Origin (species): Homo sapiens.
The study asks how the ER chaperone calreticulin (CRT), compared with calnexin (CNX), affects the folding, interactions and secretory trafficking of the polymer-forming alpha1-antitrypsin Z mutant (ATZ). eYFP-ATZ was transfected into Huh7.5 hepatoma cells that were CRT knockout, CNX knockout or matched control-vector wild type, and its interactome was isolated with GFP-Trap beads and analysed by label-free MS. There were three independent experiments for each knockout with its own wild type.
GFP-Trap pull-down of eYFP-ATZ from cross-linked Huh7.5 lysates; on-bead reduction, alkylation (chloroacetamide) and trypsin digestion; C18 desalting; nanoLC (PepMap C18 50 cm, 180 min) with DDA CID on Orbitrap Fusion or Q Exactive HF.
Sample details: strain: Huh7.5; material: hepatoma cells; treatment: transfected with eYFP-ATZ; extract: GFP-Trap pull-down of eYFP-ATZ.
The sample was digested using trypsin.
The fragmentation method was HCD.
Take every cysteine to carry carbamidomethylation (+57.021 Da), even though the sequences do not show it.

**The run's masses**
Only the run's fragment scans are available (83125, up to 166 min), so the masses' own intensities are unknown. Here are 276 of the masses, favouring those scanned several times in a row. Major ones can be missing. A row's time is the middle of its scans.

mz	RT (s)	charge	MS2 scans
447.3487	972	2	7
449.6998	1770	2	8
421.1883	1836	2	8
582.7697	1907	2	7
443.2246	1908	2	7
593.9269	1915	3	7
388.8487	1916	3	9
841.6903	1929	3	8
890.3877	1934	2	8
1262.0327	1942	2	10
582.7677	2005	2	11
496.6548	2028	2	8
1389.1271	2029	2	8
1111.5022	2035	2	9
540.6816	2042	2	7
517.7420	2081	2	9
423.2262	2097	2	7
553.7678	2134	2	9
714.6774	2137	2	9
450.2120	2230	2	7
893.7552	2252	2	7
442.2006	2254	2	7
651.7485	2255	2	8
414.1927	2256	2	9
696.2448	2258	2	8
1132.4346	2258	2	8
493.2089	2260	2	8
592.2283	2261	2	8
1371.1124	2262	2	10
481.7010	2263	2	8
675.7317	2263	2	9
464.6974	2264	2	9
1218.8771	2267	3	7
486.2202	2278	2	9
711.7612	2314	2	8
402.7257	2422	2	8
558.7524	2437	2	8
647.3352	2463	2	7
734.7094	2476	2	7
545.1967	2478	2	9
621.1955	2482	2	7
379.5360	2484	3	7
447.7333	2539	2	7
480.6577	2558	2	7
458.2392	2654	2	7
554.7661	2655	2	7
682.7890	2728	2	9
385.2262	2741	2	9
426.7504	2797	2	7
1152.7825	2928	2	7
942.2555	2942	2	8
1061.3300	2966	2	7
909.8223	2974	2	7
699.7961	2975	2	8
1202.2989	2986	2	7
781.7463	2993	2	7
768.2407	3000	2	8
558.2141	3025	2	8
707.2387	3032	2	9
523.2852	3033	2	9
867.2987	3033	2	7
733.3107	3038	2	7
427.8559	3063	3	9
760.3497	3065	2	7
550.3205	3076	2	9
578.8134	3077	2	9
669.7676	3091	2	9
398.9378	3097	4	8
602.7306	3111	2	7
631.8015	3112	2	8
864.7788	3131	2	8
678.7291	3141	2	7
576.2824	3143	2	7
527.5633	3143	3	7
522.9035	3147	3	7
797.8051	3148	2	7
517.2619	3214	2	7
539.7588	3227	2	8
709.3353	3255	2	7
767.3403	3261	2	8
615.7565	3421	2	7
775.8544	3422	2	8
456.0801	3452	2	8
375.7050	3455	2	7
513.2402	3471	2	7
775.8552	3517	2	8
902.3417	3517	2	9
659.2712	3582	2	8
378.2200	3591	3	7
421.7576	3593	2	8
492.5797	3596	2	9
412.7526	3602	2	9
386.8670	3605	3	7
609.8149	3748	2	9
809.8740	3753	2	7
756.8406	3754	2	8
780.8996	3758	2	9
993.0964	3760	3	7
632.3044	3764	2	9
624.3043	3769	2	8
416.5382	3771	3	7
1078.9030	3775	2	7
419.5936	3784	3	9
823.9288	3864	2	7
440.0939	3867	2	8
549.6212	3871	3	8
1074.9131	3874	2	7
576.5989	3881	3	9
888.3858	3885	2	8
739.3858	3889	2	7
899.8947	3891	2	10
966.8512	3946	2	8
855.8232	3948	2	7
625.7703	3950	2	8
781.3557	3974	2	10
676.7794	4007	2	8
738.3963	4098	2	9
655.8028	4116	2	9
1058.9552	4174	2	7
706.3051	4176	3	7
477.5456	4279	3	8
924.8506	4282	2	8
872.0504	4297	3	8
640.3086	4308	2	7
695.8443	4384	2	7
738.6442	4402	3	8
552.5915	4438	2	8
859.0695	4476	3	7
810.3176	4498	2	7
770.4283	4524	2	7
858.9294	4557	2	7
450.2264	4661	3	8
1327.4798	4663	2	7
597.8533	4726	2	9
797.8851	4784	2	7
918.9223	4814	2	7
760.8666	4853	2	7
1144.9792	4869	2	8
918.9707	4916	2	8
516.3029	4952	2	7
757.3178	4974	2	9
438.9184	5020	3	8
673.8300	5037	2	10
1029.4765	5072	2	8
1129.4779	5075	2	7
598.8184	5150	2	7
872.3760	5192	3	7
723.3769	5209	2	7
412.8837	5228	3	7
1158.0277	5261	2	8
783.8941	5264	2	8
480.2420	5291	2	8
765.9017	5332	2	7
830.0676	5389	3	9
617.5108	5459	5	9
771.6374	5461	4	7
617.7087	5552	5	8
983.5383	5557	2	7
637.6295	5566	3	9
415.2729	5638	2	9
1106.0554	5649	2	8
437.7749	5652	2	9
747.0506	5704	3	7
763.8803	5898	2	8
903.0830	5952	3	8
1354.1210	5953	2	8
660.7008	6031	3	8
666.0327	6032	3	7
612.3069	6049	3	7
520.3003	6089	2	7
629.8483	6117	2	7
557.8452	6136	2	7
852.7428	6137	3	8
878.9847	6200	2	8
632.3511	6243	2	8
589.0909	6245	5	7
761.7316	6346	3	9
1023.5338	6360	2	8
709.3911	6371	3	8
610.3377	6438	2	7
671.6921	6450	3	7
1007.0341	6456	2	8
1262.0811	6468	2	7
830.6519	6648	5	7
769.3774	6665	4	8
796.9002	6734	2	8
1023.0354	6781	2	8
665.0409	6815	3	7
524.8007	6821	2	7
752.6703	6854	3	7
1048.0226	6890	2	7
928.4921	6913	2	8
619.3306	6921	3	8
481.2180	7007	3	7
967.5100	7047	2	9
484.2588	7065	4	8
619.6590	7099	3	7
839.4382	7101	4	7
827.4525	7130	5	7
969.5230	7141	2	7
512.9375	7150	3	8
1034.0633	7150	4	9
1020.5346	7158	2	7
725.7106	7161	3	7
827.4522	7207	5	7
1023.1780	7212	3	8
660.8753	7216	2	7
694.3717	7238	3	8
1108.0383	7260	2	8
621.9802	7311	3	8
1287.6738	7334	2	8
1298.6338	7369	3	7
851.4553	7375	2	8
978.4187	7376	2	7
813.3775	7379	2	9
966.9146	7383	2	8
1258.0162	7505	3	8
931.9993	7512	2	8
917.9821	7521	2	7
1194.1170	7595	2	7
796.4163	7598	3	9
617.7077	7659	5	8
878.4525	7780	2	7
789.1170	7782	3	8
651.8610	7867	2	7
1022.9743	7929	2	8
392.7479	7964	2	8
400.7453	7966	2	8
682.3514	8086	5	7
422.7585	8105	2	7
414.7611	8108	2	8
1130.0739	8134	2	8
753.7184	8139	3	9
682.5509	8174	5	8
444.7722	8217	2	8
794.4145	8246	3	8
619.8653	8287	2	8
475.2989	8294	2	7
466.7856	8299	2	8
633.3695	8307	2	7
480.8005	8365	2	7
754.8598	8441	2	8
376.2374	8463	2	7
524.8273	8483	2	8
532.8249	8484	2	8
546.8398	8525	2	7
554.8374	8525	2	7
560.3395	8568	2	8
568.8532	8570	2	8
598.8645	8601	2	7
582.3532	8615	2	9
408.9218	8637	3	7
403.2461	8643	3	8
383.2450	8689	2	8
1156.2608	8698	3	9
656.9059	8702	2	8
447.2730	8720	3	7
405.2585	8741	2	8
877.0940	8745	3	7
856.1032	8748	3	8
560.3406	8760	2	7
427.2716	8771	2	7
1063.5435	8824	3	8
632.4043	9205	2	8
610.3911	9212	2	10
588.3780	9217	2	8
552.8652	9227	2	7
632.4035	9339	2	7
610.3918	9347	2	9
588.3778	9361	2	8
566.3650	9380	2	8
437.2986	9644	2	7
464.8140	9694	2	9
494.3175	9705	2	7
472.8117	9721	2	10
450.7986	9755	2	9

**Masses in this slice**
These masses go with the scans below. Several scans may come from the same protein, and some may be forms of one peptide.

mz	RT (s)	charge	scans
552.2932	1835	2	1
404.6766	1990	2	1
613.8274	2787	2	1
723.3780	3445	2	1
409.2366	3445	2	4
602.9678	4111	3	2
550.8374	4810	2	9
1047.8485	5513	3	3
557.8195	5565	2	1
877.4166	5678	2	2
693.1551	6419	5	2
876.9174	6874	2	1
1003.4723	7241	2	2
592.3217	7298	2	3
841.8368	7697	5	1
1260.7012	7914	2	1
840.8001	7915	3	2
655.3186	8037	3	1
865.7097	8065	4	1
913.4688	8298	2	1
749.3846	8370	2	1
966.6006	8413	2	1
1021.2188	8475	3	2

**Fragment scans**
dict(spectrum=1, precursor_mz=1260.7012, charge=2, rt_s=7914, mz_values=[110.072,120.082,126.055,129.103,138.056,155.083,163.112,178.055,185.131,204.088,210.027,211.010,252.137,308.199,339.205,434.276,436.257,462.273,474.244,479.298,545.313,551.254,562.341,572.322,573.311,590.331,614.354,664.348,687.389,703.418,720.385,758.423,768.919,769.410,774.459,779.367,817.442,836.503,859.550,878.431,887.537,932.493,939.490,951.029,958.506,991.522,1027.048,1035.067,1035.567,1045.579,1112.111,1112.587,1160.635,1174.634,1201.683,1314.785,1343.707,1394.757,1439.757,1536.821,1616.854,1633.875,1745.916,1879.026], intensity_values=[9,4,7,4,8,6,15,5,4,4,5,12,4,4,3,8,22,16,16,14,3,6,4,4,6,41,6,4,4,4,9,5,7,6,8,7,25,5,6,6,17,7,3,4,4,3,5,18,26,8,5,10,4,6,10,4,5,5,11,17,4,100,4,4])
Candidates, best first:
#1 ALLPGPPLQPPPPAPVLLYDQGGGR: 90%
Peaks accounted for: 185.131 [b2], 252.137 [int PGP], 308.199 [int PPL], 339.205 [int PLQ], 434.276 [b5-H2O], 436.257 [int PPLQ], 462.273 [int PGPPL], 474.244 [y5], 590.331 [int PGPPLQ], 720.385 [y14^2], 768.919 [y15^2], 817.442 [y16^2], 887.537 [b9], 1035.067 [y20^2], 1035.567 [y20^2 iso1], 1112.111 [y22^2], 1174.634 [y11], 1439.757 [y14], 1536.821 [y15], 1616.854 [y16-NH3], 1633.875 [y16]

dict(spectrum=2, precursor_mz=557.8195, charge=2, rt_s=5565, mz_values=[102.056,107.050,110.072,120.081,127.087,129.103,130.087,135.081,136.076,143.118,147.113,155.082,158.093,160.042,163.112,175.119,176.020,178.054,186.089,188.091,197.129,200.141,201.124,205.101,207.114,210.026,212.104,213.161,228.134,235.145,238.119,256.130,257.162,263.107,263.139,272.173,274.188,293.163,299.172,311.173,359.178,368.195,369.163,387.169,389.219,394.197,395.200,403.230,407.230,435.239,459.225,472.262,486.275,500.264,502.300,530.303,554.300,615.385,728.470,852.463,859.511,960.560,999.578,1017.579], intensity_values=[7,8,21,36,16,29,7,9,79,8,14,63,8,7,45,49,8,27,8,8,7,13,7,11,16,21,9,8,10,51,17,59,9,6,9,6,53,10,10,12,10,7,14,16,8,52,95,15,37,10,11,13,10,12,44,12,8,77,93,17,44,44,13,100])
Candidates, best first:
#1 PGTMLLVEVR: 99%
Peaks accounted for: 102.056 [imm E], 127.087 [a2], 155.082 [b2], 158.093 [y1-NH3], 175.119 [y1], 213.161 [int LV], 228.134 [a3], 238.119 [b3-H2O], 256.130 [b3], 257.162 [y2-NH3], 274.188 [y2], 359.178 [a4], 369.163 [b4-H2O], 387.169 [b4], 403.230 [y3], 502.300 [y4], 615.385 [y5], 728.470 [y6], 859.511 [y7], 960.560 [y8], 999.578 [y9-H2O], 1017.579 [y9]

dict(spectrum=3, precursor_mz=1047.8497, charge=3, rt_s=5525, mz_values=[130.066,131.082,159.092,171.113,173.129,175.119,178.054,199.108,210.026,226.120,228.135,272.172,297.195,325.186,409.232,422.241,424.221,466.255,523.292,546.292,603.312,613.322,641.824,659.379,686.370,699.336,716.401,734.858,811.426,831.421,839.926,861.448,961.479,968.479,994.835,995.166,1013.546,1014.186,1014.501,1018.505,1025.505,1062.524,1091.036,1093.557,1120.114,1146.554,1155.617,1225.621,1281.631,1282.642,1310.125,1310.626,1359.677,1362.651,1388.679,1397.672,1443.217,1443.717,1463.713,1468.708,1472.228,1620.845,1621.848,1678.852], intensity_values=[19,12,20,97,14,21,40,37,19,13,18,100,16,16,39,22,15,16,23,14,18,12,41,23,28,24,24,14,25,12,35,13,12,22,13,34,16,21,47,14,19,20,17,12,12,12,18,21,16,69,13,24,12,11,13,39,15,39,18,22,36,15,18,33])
Candidates, best first:
#1 AVSRVGSHPEGGASWLSTAANFLSRSFYW with an M+1 precursor: 45%
#2 LGM(+15.99)RGPGDCLARAVEAHSGASTTDSSLRPR: 15%
#3 AVSRVGSHPEGGASWLSTAAN(+0.98)FLSRSFYW: 10%
#4 something else: 30%
Fragments explained for the first candidate: 159.092 [imm W], 171.113 [b2], 603.312 [b13^2], 831.421 [b17-NH3^2], 839.926 [b17^2], 961.479 [b20^2], 968.479 [y16^2], 1018.505 [b21^2], 1468.708 [b28^2], 1678.852 [b17]

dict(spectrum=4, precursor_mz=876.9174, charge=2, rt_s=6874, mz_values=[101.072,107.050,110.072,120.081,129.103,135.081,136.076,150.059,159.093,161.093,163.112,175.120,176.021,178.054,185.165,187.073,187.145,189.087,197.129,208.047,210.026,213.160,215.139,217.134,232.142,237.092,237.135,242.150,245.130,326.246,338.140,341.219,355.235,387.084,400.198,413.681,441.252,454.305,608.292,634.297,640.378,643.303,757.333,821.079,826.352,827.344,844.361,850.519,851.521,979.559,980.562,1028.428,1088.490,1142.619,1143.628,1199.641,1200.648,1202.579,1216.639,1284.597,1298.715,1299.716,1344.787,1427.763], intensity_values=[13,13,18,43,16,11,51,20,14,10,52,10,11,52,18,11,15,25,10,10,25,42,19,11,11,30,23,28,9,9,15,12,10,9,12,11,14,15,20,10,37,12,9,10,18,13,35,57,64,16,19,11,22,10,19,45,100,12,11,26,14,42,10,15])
Candidates, best first: unidentified
Some peaks fit a peptide that may have been co-isolated: VLIQVGYEPLPPTIGR, charge 2, m/z 876.51; its peaks: 175.120 [y1], 213.160 [b2], 232.142 [y2], 326.246 [b3], 454.305 [b4], 640.378 [y6], 850.519 [y8], 979.559 [y9], 1142.619 [y10], 1199.641 [y11], 1298.715 [y12]

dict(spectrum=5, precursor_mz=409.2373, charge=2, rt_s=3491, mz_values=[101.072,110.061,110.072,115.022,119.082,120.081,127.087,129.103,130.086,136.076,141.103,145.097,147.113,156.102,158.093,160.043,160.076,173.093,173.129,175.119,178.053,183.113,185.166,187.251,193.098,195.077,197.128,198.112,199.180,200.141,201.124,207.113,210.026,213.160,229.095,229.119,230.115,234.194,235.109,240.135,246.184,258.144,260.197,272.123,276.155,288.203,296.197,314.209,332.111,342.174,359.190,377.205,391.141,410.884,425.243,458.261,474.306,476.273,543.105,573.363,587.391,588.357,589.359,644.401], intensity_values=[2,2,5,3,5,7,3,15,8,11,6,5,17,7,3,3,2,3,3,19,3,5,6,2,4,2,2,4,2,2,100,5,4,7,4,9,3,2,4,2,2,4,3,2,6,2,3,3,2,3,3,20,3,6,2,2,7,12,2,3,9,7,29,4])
Candidates, best first:
#1 DILVTEK: 95%
Peaks accounted for: 129.103 [y1-H2O], 130.086 [y1-NH3], 147.113 [y1], 185.166 [int LV-CO], 201.124 [a2], 213.160 [int LV], 229.119 [b2], 258.144 [y2-H2O], 276.155 [y2], 314.209 [a3], 359.190 [y3-H2O], 377.205 [y3], 458.261 [y4-H2O], 476.273 [y4], 589.359 [y5]

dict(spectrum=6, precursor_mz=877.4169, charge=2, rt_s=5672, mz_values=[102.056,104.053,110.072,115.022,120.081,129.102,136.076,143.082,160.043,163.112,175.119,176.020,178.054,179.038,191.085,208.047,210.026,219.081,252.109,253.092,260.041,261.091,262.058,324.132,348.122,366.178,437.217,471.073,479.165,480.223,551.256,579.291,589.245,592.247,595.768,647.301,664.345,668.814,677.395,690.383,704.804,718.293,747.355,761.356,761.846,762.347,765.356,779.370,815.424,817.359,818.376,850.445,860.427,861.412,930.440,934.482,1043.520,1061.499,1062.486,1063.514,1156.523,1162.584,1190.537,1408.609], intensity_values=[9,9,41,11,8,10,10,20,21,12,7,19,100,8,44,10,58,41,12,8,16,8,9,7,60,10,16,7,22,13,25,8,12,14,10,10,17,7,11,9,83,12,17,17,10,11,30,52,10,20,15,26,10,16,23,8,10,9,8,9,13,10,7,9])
Candidates, best first:
#1 SMEMLVEHQAHDILT: 99%
Peaks accounted for: 102.056 [y1-H2O], 104.053 [imm M], 110.072 [imm H], 191.085 [a2], 219.081 [b2], 324.132 [int AHD], 348.122 [b3], 366.178 [int VEH], 437.217 [int AHDI], 479.165 [b4], 592.247 [b5], 647.301 [b11^2], 704.804 [b12^2], 761.356 [b13^2], 934.482 [y8], 1063.514 [y9], 1156.523 [b10], 1162.584 [y10], 1408.609 [b12]

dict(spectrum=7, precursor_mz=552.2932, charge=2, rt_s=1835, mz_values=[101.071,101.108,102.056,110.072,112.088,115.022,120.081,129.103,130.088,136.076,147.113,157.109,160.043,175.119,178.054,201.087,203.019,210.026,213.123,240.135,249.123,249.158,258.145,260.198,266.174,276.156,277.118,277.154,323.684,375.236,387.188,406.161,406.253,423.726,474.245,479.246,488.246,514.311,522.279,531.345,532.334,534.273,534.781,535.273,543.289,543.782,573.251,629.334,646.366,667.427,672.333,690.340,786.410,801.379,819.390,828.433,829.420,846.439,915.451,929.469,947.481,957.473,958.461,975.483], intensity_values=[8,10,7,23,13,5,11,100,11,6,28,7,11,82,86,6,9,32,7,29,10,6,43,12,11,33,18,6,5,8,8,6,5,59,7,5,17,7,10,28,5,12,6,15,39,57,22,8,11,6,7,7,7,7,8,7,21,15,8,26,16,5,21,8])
Candidates, best first:
#1 KEAEDSLRR: 99%
Peaks accounted for: 101.108 [a1], 102.056 [imm E], 112.088 [imm R-NH3], 157.109 [y1-H2O], 175.119 [y1], 201.087 [int EA], 240.135 [b2-H2O], 258.145 [b2], 266.174 [y4^2], 323.684 [y5^2], 387.188 [b7^2], 423.726 [y7^2], 479.246 [y8-H2O^2], 488.246 [y8^2], 514.311 [y4-NH3], 531.345 [y4], 543.289 [prec-H2O^2], 543.782 [prec-NH3^2], 573.251 [b5], 629.334 [y5-NH3], 646.366 [y5], 828.433 [y7-H2O], 829.420 [y7-NH3], 846.439 [y7], 929.469 [b8], 957.473 [y8-H2O], 958.461 [y8-NH3], 975.483 [y8]

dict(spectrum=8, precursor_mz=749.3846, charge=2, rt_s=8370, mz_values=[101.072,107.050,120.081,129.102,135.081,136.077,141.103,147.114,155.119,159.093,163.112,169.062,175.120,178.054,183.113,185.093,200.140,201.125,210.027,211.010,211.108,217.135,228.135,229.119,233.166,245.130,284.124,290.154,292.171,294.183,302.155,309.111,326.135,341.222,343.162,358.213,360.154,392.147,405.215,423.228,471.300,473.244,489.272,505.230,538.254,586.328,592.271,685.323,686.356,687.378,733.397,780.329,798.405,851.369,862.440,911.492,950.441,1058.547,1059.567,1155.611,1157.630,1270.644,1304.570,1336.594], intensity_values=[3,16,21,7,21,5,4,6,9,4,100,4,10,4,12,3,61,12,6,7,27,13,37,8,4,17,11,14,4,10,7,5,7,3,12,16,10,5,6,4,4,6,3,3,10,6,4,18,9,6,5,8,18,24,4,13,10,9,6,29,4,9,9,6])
Candidates, best first:
#1 NLDPFLLFDEFK: 99%
Peaks accounted for: 120.081 [imm F], 129.102 [y1-H2O], 147.114 [y1], 200.140 [a2], 211.108 [b2-NH3], 228.135 [b2], 294.183 [y2], 326.135 [b3-NH3], 343.162 [b3], 358.213 [int PFL], 360.154 [int DPF], 392.147 [int FDE], 405.215 [y3-H2O], 423.228 [y3], 471.300 [int PFLL], 473.244 [int LDPF], 489.272 [int LLFD], 505.230 [int LFDE], 538.254 [y4], 685.323 [y5], 733.397 [int PFLLFD], 798.405 [y6], 911.492 [y7], 1058.547 [y8], 1155.611 [y9], 1270.644 [y10]

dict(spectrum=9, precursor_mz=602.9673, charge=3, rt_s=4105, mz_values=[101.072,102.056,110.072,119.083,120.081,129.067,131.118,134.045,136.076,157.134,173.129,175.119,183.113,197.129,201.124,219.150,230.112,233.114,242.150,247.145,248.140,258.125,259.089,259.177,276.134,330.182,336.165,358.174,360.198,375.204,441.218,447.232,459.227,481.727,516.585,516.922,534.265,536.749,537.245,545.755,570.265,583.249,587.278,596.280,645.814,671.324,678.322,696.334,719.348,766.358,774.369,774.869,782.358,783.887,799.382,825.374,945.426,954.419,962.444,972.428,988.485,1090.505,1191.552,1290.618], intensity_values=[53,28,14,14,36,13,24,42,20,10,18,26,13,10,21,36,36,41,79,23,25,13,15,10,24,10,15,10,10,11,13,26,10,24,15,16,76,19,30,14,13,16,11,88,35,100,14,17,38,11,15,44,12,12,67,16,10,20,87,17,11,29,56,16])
Candidates, best first:
#1 GAIQFVTQYQHSSGQR: 99%
Peaks accounted for: 101.072 [a2], 110.072 [imm H], 120.081 [imm F], 129.067 [b2], 136.076 [imm Y], 173.129 [int VT-CO], 175.119 [y1], 183.113 [int VT-H2O], 201.124 [int VT], 219.150 [int FV-CO], 230.112 [int TQ], 242.150 [b3], 247.145 [int FV], 248.140 [int QF-CO], 276.134 [int QF], 336.165 [y6^2], 360.198 [y3], 375.204 [int QFV], 447.232 [y4], 481.727 [y8^2], 534.265 [y5], 536.749 [y9-H2O^2], 537.245 [y9-NH3^2], 545.755 [y9^2], 587.278 [y10-H2O^2], 596.280 [y10^2], 645.814 [y11^2], 671.324 [y6], 719.348 [y12^2], 774.369 [y13-H2O^2], 774.869 [y13-NH3^2], 782.358 [y7-NH3], 799.382 [y7], 945.426 [y8-NH3], 962.444 [y8], 1090.505 [y9], 1191.552 [y10], 1290.618 [y11]

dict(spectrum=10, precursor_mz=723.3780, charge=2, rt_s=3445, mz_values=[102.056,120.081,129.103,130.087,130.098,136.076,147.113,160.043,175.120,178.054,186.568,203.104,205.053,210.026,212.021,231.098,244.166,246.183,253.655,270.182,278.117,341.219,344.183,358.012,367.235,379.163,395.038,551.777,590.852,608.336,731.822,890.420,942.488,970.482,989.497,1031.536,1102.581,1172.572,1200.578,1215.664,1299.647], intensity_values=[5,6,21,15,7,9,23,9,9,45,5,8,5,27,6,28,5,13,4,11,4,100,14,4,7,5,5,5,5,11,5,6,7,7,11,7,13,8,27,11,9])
Candidates, best first:
#1 TELLVDRDEEVK: 99%
Peaks accounted for: 102.056 [imm E], 129.103 [y1-H2O], 130.087 [y1-NH3], 147.113 [y1], 203.104 [a2], 231.098 [b2], 246.183 [y2], 344.183 [b3], 608.336 [y10^2], 890.420 [y7], 942.488 [b8], 989.497 [y8], 1102.581 [y9], 1200.578 [b10], 1215.664 [y10], 1299.647 [b11]

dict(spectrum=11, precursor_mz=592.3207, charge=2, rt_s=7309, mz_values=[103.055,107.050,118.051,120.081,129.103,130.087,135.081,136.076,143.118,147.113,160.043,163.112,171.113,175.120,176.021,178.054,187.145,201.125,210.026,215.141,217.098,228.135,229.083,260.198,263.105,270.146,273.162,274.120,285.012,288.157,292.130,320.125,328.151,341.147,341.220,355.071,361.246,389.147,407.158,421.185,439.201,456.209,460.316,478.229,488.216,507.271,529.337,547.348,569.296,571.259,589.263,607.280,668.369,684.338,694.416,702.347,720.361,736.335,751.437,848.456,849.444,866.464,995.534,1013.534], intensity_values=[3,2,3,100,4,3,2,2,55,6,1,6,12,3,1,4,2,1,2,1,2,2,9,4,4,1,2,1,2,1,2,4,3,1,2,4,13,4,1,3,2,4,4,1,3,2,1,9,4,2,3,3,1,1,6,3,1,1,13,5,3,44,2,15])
Candidates, best first:
#1 GIFN(+0.98)GFSVTLK: 99%
Peaks accounted for: 120.081 [imm F], 129.103 [y1-H2O], 130.087 [y1-NH3], 143.118 [a2], 147.113 [y1], 171.113 [b2], 187.145 [int TL-CO], 201.125 [int VT], 215.141 [int TL], 260.198 [y2], 263.105 [int FN(+0.98)], 270.146 [int SVT-H2O], 274.120 [int GFS-H2O], 288.157 [int SVT], 292.130 [int GFS], 320.125 [int FN(+0.98)G], 361.246 [y3], 407.158 [int N(+0.98)GFS], 460.316 [y4], 507.271 [y9^2], 529.337 [y5-H2O], 547.348 [y5], 694.416 [y6], 751.437 [y7], 848.456 [y8-H2O], 849.444 [y8-NH3], 866.464 [y8], 1013.534 [y9]

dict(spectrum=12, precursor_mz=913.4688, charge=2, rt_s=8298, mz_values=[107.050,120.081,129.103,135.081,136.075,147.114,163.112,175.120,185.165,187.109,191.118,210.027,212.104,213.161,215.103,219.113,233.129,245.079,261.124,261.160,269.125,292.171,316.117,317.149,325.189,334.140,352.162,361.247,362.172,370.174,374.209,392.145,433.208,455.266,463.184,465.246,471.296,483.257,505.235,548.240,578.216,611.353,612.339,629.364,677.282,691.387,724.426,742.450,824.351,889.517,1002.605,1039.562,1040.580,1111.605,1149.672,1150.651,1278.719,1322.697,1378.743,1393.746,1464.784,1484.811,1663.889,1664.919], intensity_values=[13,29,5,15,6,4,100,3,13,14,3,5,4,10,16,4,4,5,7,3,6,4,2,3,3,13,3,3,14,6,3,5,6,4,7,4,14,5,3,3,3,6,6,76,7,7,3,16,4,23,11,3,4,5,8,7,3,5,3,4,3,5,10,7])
Candidates, best first:
#1 DVFADEFIFLPGNTLK: 99%
Peaks accounted for: 120.081 [imm F], 129.103 [y1-H2O], 147.114 [y1], 187.109 [a2], 191.118 [int FA-CO], 215.103 [b2], 219.113 [int FA], 245.079 [int DE], 261.160 [int FI], 269.125 [int PGN], 316.117 [int ADE], 334.140 [int FAD], 361.247 [y3], 362.172 [b3], 370.174 [int PGNT], 392.145 [int DEF], 433.208 [b4], 463.184 [int FADE], 471.296 [int IFLP], 483.257 [int PGNTL], 505.235 [int DEFI], 548.240 [b5], 611.353 [y6-H2O], 612.339 [y6-NH3], 629.364 [y6], 677.282 [b6], 742.450 [y7], 824.351 [b7], 889.517 [y8], 1002.605 [y9], 1149.672 [y10], 1278.719 [y11], 1393.746 [y12], 1464.784 [y13]

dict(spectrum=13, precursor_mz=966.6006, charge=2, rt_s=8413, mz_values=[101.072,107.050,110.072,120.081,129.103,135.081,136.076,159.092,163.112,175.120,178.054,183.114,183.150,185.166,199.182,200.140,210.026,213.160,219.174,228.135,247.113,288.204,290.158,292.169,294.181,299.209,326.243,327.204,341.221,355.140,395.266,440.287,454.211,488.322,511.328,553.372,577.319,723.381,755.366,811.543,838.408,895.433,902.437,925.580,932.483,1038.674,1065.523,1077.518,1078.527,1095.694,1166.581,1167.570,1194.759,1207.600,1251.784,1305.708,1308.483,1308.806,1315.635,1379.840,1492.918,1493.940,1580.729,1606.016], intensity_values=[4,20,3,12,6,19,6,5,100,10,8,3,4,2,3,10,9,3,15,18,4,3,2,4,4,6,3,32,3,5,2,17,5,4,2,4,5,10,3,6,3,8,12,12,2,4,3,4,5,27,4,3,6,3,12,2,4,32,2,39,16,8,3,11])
Candidates, best first:
#1 NLVLIAGGVGINPLLSILR: 99%
Peaks accounted for: 175.120 [y1], 185.166 [int LV-CO], 200.140 [a2], 213.160 [int LV], 228.135 [b2], 288.204 [y2], 299.209 [a3], 326.243 [int LVL], 327.204 [b3], 440.287 [b4], 488.322 [y4], 511.328 [y9-NH3^2], 553.372 [b5], 811.543 [y7], 925.580 [y8], 1038.674 [y9], 1095.694 [y10], 1194.759 [y11], 1251.784 [y12], 1308.806 [y13], 1379.840 [y14], 1492.918 [y15], 1606.016 [y16]

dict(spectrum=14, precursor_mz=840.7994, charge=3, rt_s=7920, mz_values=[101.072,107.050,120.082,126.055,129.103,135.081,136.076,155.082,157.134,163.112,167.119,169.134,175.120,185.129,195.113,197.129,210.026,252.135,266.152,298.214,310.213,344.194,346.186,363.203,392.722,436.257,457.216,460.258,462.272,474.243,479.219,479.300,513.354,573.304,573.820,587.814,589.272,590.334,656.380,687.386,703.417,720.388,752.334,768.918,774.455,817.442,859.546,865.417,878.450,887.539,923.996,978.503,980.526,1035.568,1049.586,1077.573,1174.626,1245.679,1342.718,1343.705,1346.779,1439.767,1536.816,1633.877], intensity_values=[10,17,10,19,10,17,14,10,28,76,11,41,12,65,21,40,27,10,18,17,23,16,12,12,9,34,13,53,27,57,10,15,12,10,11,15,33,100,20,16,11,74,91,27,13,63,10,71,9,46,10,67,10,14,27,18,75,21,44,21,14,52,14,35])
The same neutral mass as scan 1, in a different charge state and at about the same time. Shared peaks include scan 1's y5, y11, y14, y14^2, y15, y15^2, y16 and y16^2.
Candidates, best first:
#1 ALLPGPPLQPPPPAPVLLYDQGGGR: 90%
Peaks accounted for: 101.072 [imm Q], 136.076 [imm Y], 155.082 [int PG], 157.134 [a2], 167.119 [b2-H2O], 169.134 [int PV-CO], 175.120 [y1], 185.129 [b2], 195.113 [int PP], 197.129 [int PV], 252.135 [int PGP], 266.152 [int PPA], 298.214 [b3], 310.213 [int PVL], 346.186 [y4], 363.203 [int PPPA], 436.257 [int PPLQ], 457.216 [y5-NH3], 460.258 [int PPPPA], 462.272 [int PGPPL], 474.243 [y5], 587.814 [y11^2], 589.272 [y6], 590.334 [int PGPPLQ], 720.388 [y14^2], 752.334 [y7], 768.918 [y15^2], 817.442 [y16^2], 859.546 [a9], 865.417 [y8], 887.539 [b9], 978.503 [y9], 1077.573 [y10], 1174.626 [y11], 1342.718 [y13], 1346.779 [b14], 1439.767 [y14], 1536.816 [y15], 1633.877 [y16]

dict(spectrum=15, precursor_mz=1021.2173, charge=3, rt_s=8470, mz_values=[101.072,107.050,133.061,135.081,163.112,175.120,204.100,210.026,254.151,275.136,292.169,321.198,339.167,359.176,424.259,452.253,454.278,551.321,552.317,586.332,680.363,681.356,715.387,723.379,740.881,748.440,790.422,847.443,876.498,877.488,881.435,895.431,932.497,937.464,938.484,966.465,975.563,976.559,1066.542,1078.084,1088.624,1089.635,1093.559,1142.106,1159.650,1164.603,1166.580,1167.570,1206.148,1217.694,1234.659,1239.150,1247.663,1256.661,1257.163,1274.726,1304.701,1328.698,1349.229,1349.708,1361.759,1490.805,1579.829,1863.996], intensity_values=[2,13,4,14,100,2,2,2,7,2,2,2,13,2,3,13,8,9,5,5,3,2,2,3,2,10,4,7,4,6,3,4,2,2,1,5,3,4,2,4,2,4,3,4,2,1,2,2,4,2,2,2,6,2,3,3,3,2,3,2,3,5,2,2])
Candidates, best first:
#1 GLPPHLFGPLGPRM(+15.99)SQLFHRTIGSGASSK: 35%
#2 TLTIGSAGKTFSATGWKVGWVLGPDHIMK with an M+3 precursor: 25%
#3 IASGLGLAWIVGRVLYAYGYYTGEPSKR with an M+1 precursor: 5%
#4 something else: 35%
Fragments explained for the first candidate: 101.072 [imm Q], 1142.106 [y22-NH3^2], 1247.663 [y12], 1349.229 [y25^2]

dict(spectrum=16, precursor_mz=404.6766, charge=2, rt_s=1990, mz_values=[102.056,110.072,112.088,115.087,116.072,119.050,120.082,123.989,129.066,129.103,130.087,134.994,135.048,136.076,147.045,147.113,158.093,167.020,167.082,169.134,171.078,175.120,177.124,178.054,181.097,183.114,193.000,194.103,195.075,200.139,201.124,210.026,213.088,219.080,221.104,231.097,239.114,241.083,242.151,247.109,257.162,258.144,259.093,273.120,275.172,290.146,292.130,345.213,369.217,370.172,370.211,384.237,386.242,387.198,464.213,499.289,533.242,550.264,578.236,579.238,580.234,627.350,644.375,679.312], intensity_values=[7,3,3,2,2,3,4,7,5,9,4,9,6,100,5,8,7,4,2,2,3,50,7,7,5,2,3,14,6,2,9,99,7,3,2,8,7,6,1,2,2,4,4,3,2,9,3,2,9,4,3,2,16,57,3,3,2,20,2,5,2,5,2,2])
Candidates, best first:
#1 EEM(+15.99)QAGK: 90%
Peaks accounted for: 102.056 [a1], 129.103 [y1-H2O], 130.087 [y1-NH3], 147.113 [y1], 231.097 [a2], 241.083 [b2-H2O], 257.162 [y3-H2O], 258.144 [y3-NH3], 259.093 [b2], 275.172 [y3], 533.242 [y5-NH3], 550.264 [y5], 679.312 [y6]

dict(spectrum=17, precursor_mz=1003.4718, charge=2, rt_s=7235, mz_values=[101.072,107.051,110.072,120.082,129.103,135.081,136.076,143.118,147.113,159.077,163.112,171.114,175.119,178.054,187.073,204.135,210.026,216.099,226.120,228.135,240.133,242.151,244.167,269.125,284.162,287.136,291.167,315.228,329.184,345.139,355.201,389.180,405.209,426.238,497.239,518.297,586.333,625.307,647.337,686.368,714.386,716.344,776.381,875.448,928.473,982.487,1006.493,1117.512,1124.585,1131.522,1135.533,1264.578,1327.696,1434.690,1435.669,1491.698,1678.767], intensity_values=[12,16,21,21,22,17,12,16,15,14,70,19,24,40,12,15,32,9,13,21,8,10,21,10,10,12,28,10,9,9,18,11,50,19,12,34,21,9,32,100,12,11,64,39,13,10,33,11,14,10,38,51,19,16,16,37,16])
Candidates, best first:
#1 VAGTGEGGLEEMVEELNSGK: 99%
Peaks accounted for: 129.103 [y1-H2O], 143.118 [a2], 147.113 [y1], 159.077 [int GT], 171.114 [b2], 187.073 [int GE], 204.135 [y2], 216.099 [int GTG], 228.135 [b3], 287.136 [int AGTG], 291.167 [y3], 329.184 [b4], 345.139 [int GTGE], 405.209 [y4], 497.239 [b6-H2O], 518.297 [y5], 647.337 [y6], 776.381 [y7], 875.448 [y8], 1006.493 [y9], 1135.533 [y10], 1264.578 [y11], 1434.690 [y13], 1491.698 [y14]

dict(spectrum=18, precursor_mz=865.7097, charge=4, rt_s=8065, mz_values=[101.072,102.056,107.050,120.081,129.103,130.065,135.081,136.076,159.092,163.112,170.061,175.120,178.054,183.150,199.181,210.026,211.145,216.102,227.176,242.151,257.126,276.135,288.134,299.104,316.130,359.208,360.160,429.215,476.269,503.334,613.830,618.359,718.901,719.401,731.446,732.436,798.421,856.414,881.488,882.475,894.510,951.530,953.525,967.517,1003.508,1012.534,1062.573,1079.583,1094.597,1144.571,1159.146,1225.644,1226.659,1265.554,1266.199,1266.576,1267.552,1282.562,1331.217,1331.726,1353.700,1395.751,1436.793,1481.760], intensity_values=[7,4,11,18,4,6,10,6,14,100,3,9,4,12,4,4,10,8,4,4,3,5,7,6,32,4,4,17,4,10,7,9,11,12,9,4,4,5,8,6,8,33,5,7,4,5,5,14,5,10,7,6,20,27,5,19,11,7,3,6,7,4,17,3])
Candidates, best first:
#1 WELLQQMN(+0.98)VGTRPINLEPIFQGYIDSLKR: 85%
#2 WELLQQMNVGTRPINLEPIFQGYIDSLKR with an M+1 precursor: 5%
Fragments explained for the first candidate: 101.072 [imm Q], 102.056 [imm E], 120.081 [imm F], 136.076 [imm Y], 159.092 [imm W], 175.120 [y1], 183.150 [int PI-CO], 199.181 [int LL-CO], 211.145 [int PI], 227.176 [int LL], 242.151 [int LQ], 257.126 [int QQ], 276.135 [int FQ], 288.134 [a2], 316.130 [b2], 429.215 [b3], 476.269 [y8^2], 503.334 [y4], 613.830 [y10^2], 618.359 [y5], 718.901 [y12^2], 719.401 [y12^2 iso1], 731.446 [y6], 798.421 [b6], 894.510 [y7], 951.530 [y8], 953.525 [y16^2], 1003.508 [b17-H2O^2], 1012.534 [b17^2], 1062.573 [y9-NH3], 1079.583 [y9], 1159.146 [y20^2], 1226.659 [y10], 1266.199 [y22^2], 1331.726 [y23^2], 1395.751 [y24^2], 1436.793 [y12]

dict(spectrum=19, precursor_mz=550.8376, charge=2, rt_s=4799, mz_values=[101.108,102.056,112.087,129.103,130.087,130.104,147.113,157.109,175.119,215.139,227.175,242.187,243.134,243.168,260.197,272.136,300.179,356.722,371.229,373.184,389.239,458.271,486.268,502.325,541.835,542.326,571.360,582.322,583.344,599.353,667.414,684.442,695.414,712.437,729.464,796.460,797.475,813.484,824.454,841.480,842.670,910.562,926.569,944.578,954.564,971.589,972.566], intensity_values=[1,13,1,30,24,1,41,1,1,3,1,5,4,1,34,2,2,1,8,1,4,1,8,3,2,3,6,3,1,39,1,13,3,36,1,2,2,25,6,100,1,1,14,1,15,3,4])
Candidates, best first:
#1 KDKEVIQLK: 95%
Peaks accounted for: 101.108 [a1], 102.056 [imm E], 129.103 [y1-H2O], 130.087 [y1-NH3], 147.113 [y1], 242.187 [y2-H2O], 243.168 [y2-NH3], 260.197 [y2], 371.229 [y3-NH3], 541.835 [prec-H2O^2], 542.326 [prec-NH3^2], 582.322 [b5-H2O], 695.414 [b6-H2O], 813.484 [a7], 824.454 [b7-NH3], 841.480 [b7], 926.569 [a8], 954.564 [b8], 972.566 [y8]

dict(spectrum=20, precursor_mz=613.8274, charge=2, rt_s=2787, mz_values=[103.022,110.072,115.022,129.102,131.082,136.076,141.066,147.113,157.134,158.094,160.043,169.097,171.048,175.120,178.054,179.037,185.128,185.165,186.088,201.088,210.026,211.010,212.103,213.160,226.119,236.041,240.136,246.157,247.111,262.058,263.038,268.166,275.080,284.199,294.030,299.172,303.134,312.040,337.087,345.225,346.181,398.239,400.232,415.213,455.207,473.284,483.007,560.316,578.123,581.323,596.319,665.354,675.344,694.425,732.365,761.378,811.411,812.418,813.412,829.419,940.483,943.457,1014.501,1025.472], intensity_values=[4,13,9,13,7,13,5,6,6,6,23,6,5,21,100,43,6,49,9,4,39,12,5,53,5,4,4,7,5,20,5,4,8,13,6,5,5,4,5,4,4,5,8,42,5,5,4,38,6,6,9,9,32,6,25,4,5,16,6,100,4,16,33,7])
Candidates, best first: none found

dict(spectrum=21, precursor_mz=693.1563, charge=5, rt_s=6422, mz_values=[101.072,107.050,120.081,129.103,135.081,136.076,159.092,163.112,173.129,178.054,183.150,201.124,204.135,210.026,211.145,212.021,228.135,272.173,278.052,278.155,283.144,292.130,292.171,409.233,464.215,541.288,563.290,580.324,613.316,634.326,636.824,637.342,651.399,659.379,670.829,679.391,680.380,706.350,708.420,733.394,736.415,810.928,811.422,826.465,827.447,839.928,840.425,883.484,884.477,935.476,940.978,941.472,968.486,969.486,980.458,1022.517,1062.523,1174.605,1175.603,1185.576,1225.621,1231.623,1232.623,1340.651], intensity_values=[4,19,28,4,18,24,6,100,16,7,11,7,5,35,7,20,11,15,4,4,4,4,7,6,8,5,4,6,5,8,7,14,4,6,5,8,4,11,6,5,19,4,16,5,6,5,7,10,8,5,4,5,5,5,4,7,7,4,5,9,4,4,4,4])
Candidates, best first: none found

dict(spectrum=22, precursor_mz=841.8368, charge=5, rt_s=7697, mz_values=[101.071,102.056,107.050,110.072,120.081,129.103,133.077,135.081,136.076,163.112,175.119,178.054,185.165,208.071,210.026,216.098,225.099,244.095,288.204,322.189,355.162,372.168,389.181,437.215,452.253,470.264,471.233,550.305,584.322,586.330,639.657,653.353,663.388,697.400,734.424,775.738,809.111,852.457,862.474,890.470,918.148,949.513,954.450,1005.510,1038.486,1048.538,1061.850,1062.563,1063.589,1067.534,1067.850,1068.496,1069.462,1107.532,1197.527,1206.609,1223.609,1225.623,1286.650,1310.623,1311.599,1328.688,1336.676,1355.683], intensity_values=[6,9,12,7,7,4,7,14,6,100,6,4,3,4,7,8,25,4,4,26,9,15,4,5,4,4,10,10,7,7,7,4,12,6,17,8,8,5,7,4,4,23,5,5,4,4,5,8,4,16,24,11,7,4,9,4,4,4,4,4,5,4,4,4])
Candidates, best first:
#1 SHFVLIAGEPLREPVIQHGPFVMN(+0.98)TNEEISQAILDFR: 15%
#2 SHFVLIAGEPLREPVIQHGPFVMNTN(+0.98)EEISQAILDFR: 15%
#3 SHFVLIAGEPLREPVIQHGPFVMNTNEEISQAILDFR with an M+1 precursor: 5%
#4 something else: 65%
Fragments explained for the first candidate: 101.071 [imm Q], 102.056 [imm E], 110.072 [imm H], 120.081 [imm F], 175.119 [y1], 225.099 [b2], 322.189 [y2], 355.162 [int AGEP], 372.168 [b3], 437.215 [y3], 471.233 [b4], 550.305 [y4], 584.322 [b5], 663.388 [y5], 697.400 [b6], 734.424 [y6], 852.457 [b23^3], 862.474 [y7], 949.513 [y8], 1005.510 [b27^3], 1048.538 [b28^3]

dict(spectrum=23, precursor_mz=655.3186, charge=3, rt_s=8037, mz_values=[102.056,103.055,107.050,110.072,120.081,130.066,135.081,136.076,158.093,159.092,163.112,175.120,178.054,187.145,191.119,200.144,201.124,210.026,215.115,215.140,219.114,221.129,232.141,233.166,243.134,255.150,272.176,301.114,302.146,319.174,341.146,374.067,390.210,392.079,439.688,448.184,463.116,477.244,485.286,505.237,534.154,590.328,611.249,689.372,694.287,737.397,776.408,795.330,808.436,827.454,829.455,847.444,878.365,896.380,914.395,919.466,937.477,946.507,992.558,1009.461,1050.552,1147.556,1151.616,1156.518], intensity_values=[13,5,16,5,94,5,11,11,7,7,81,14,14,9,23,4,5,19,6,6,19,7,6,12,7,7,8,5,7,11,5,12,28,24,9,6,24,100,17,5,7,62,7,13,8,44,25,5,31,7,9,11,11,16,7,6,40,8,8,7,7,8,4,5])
Candidates, best first:
#1 FAGGDYTTTIEAFISASGR: 99%
Peaks accounted for: 102.056 [imm E], 120.081 [imm F], 136.076 [imm Y], 158.093 [y1-NH3], 175.120 [y1], 187.145 [int TI-CO], 191.119 [a2], 201.124 [int IS], 215.115 [y2-NH3], 215.140 [int TI], 219.114 [b2], 232.141 [y2], 243.134 [int IE], 301.114 [int AGGD], 302.146 [y3-NH3], 319.174 [y3], 390.210 [y4], 448.184 [b5], 477.244 [y5], 590.328 [y6], 611.249 [b6], 694.287 [b7-H2O], 737.397 [y7], 795.330 [b8-H2O], 808.436 [y8], 896.380 [b9-H2O], 914.395 [b9], 919.466 [y9-H2O], 937.477 [y9], 1009.461 [b10-H2O], 1050.552 [y10], 1151.616 [y11], 1156.518 [b11]

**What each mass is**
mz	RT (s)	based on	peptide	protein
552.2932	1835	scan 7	KEAEDSLRR	NARS1
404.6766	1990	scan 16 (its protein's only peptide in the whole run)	EEM(+15.99)QAGK	CNOT4 (rests on one peptide)
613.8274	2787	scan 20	unknown	-
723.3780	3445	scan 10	TELLVDRDEEVK	ETNK1
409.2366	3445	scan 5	DILVTEK	GNPAT
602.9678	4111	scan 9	GAIQFVTQYQHSSGQR	SEC23A
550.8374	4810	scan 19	KDKEVIQLK	KIF4A (or a close relative)
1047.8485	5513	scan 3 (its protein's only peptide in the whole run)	AVSRVGSHPEGGASWLSTAANFLSRSFYW with an M+1 precursor (only a guess)	ARMC1, if the peptide is right (rests on one peptide)
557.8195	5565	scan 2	PGTMLLVEVR	AMT
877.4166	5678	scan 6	SMEMLVEHQAHDILT	PSMD13
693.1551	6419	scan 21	unknown	-
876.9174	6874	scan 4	unknown	-
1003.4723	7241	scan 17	VAGTGEGGLEEMVEELNSGK	DBNL
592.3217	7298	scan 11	GIFN(+0.98)GFSVTLK	SLC25A3
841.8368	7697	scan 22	SHFVLIAGEPLREPVIQHGPFVMN(+0.98)TNEEISQAILDFR (only a guess)	PIR, if the peptide is right
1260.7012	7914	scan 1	ALLPGPPLQPPPPAPVLLYDQGGGR	DUSP9
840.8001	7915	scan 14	ALLPGPPLQPPPPAPVLLYDQGGGR	DUSP9
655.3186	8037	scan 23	FAGGDYTTTIEAFISASGR	EPRS1
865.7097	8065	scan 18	WELLQQMN(+0.98)VGTRPINLEPIFQGYIDSLKR	KRT2 (or a close relative), a contaminant
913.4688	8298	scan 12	DVFADEFIFLPGNTLK	GNPAT
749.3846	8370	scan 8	NLDPFLLFDEFK	PIR
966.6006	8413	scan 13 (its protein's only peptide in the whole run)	NLVLIAGGVGINPLLSILR	OXNAD1 (rests on one peptide)
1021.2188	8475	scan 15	GLPPHLFGPLGPRM(+15.99)SQLFHRTIGSGASSK (only a guess)	-

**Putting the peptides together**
- Scans 5 and 12: 2 peptides of Dihydroxyacetone phosphate acyltransferase (GNPAT, O15228). These scans cover residues 519-534 and 555-561 of its 680 residues.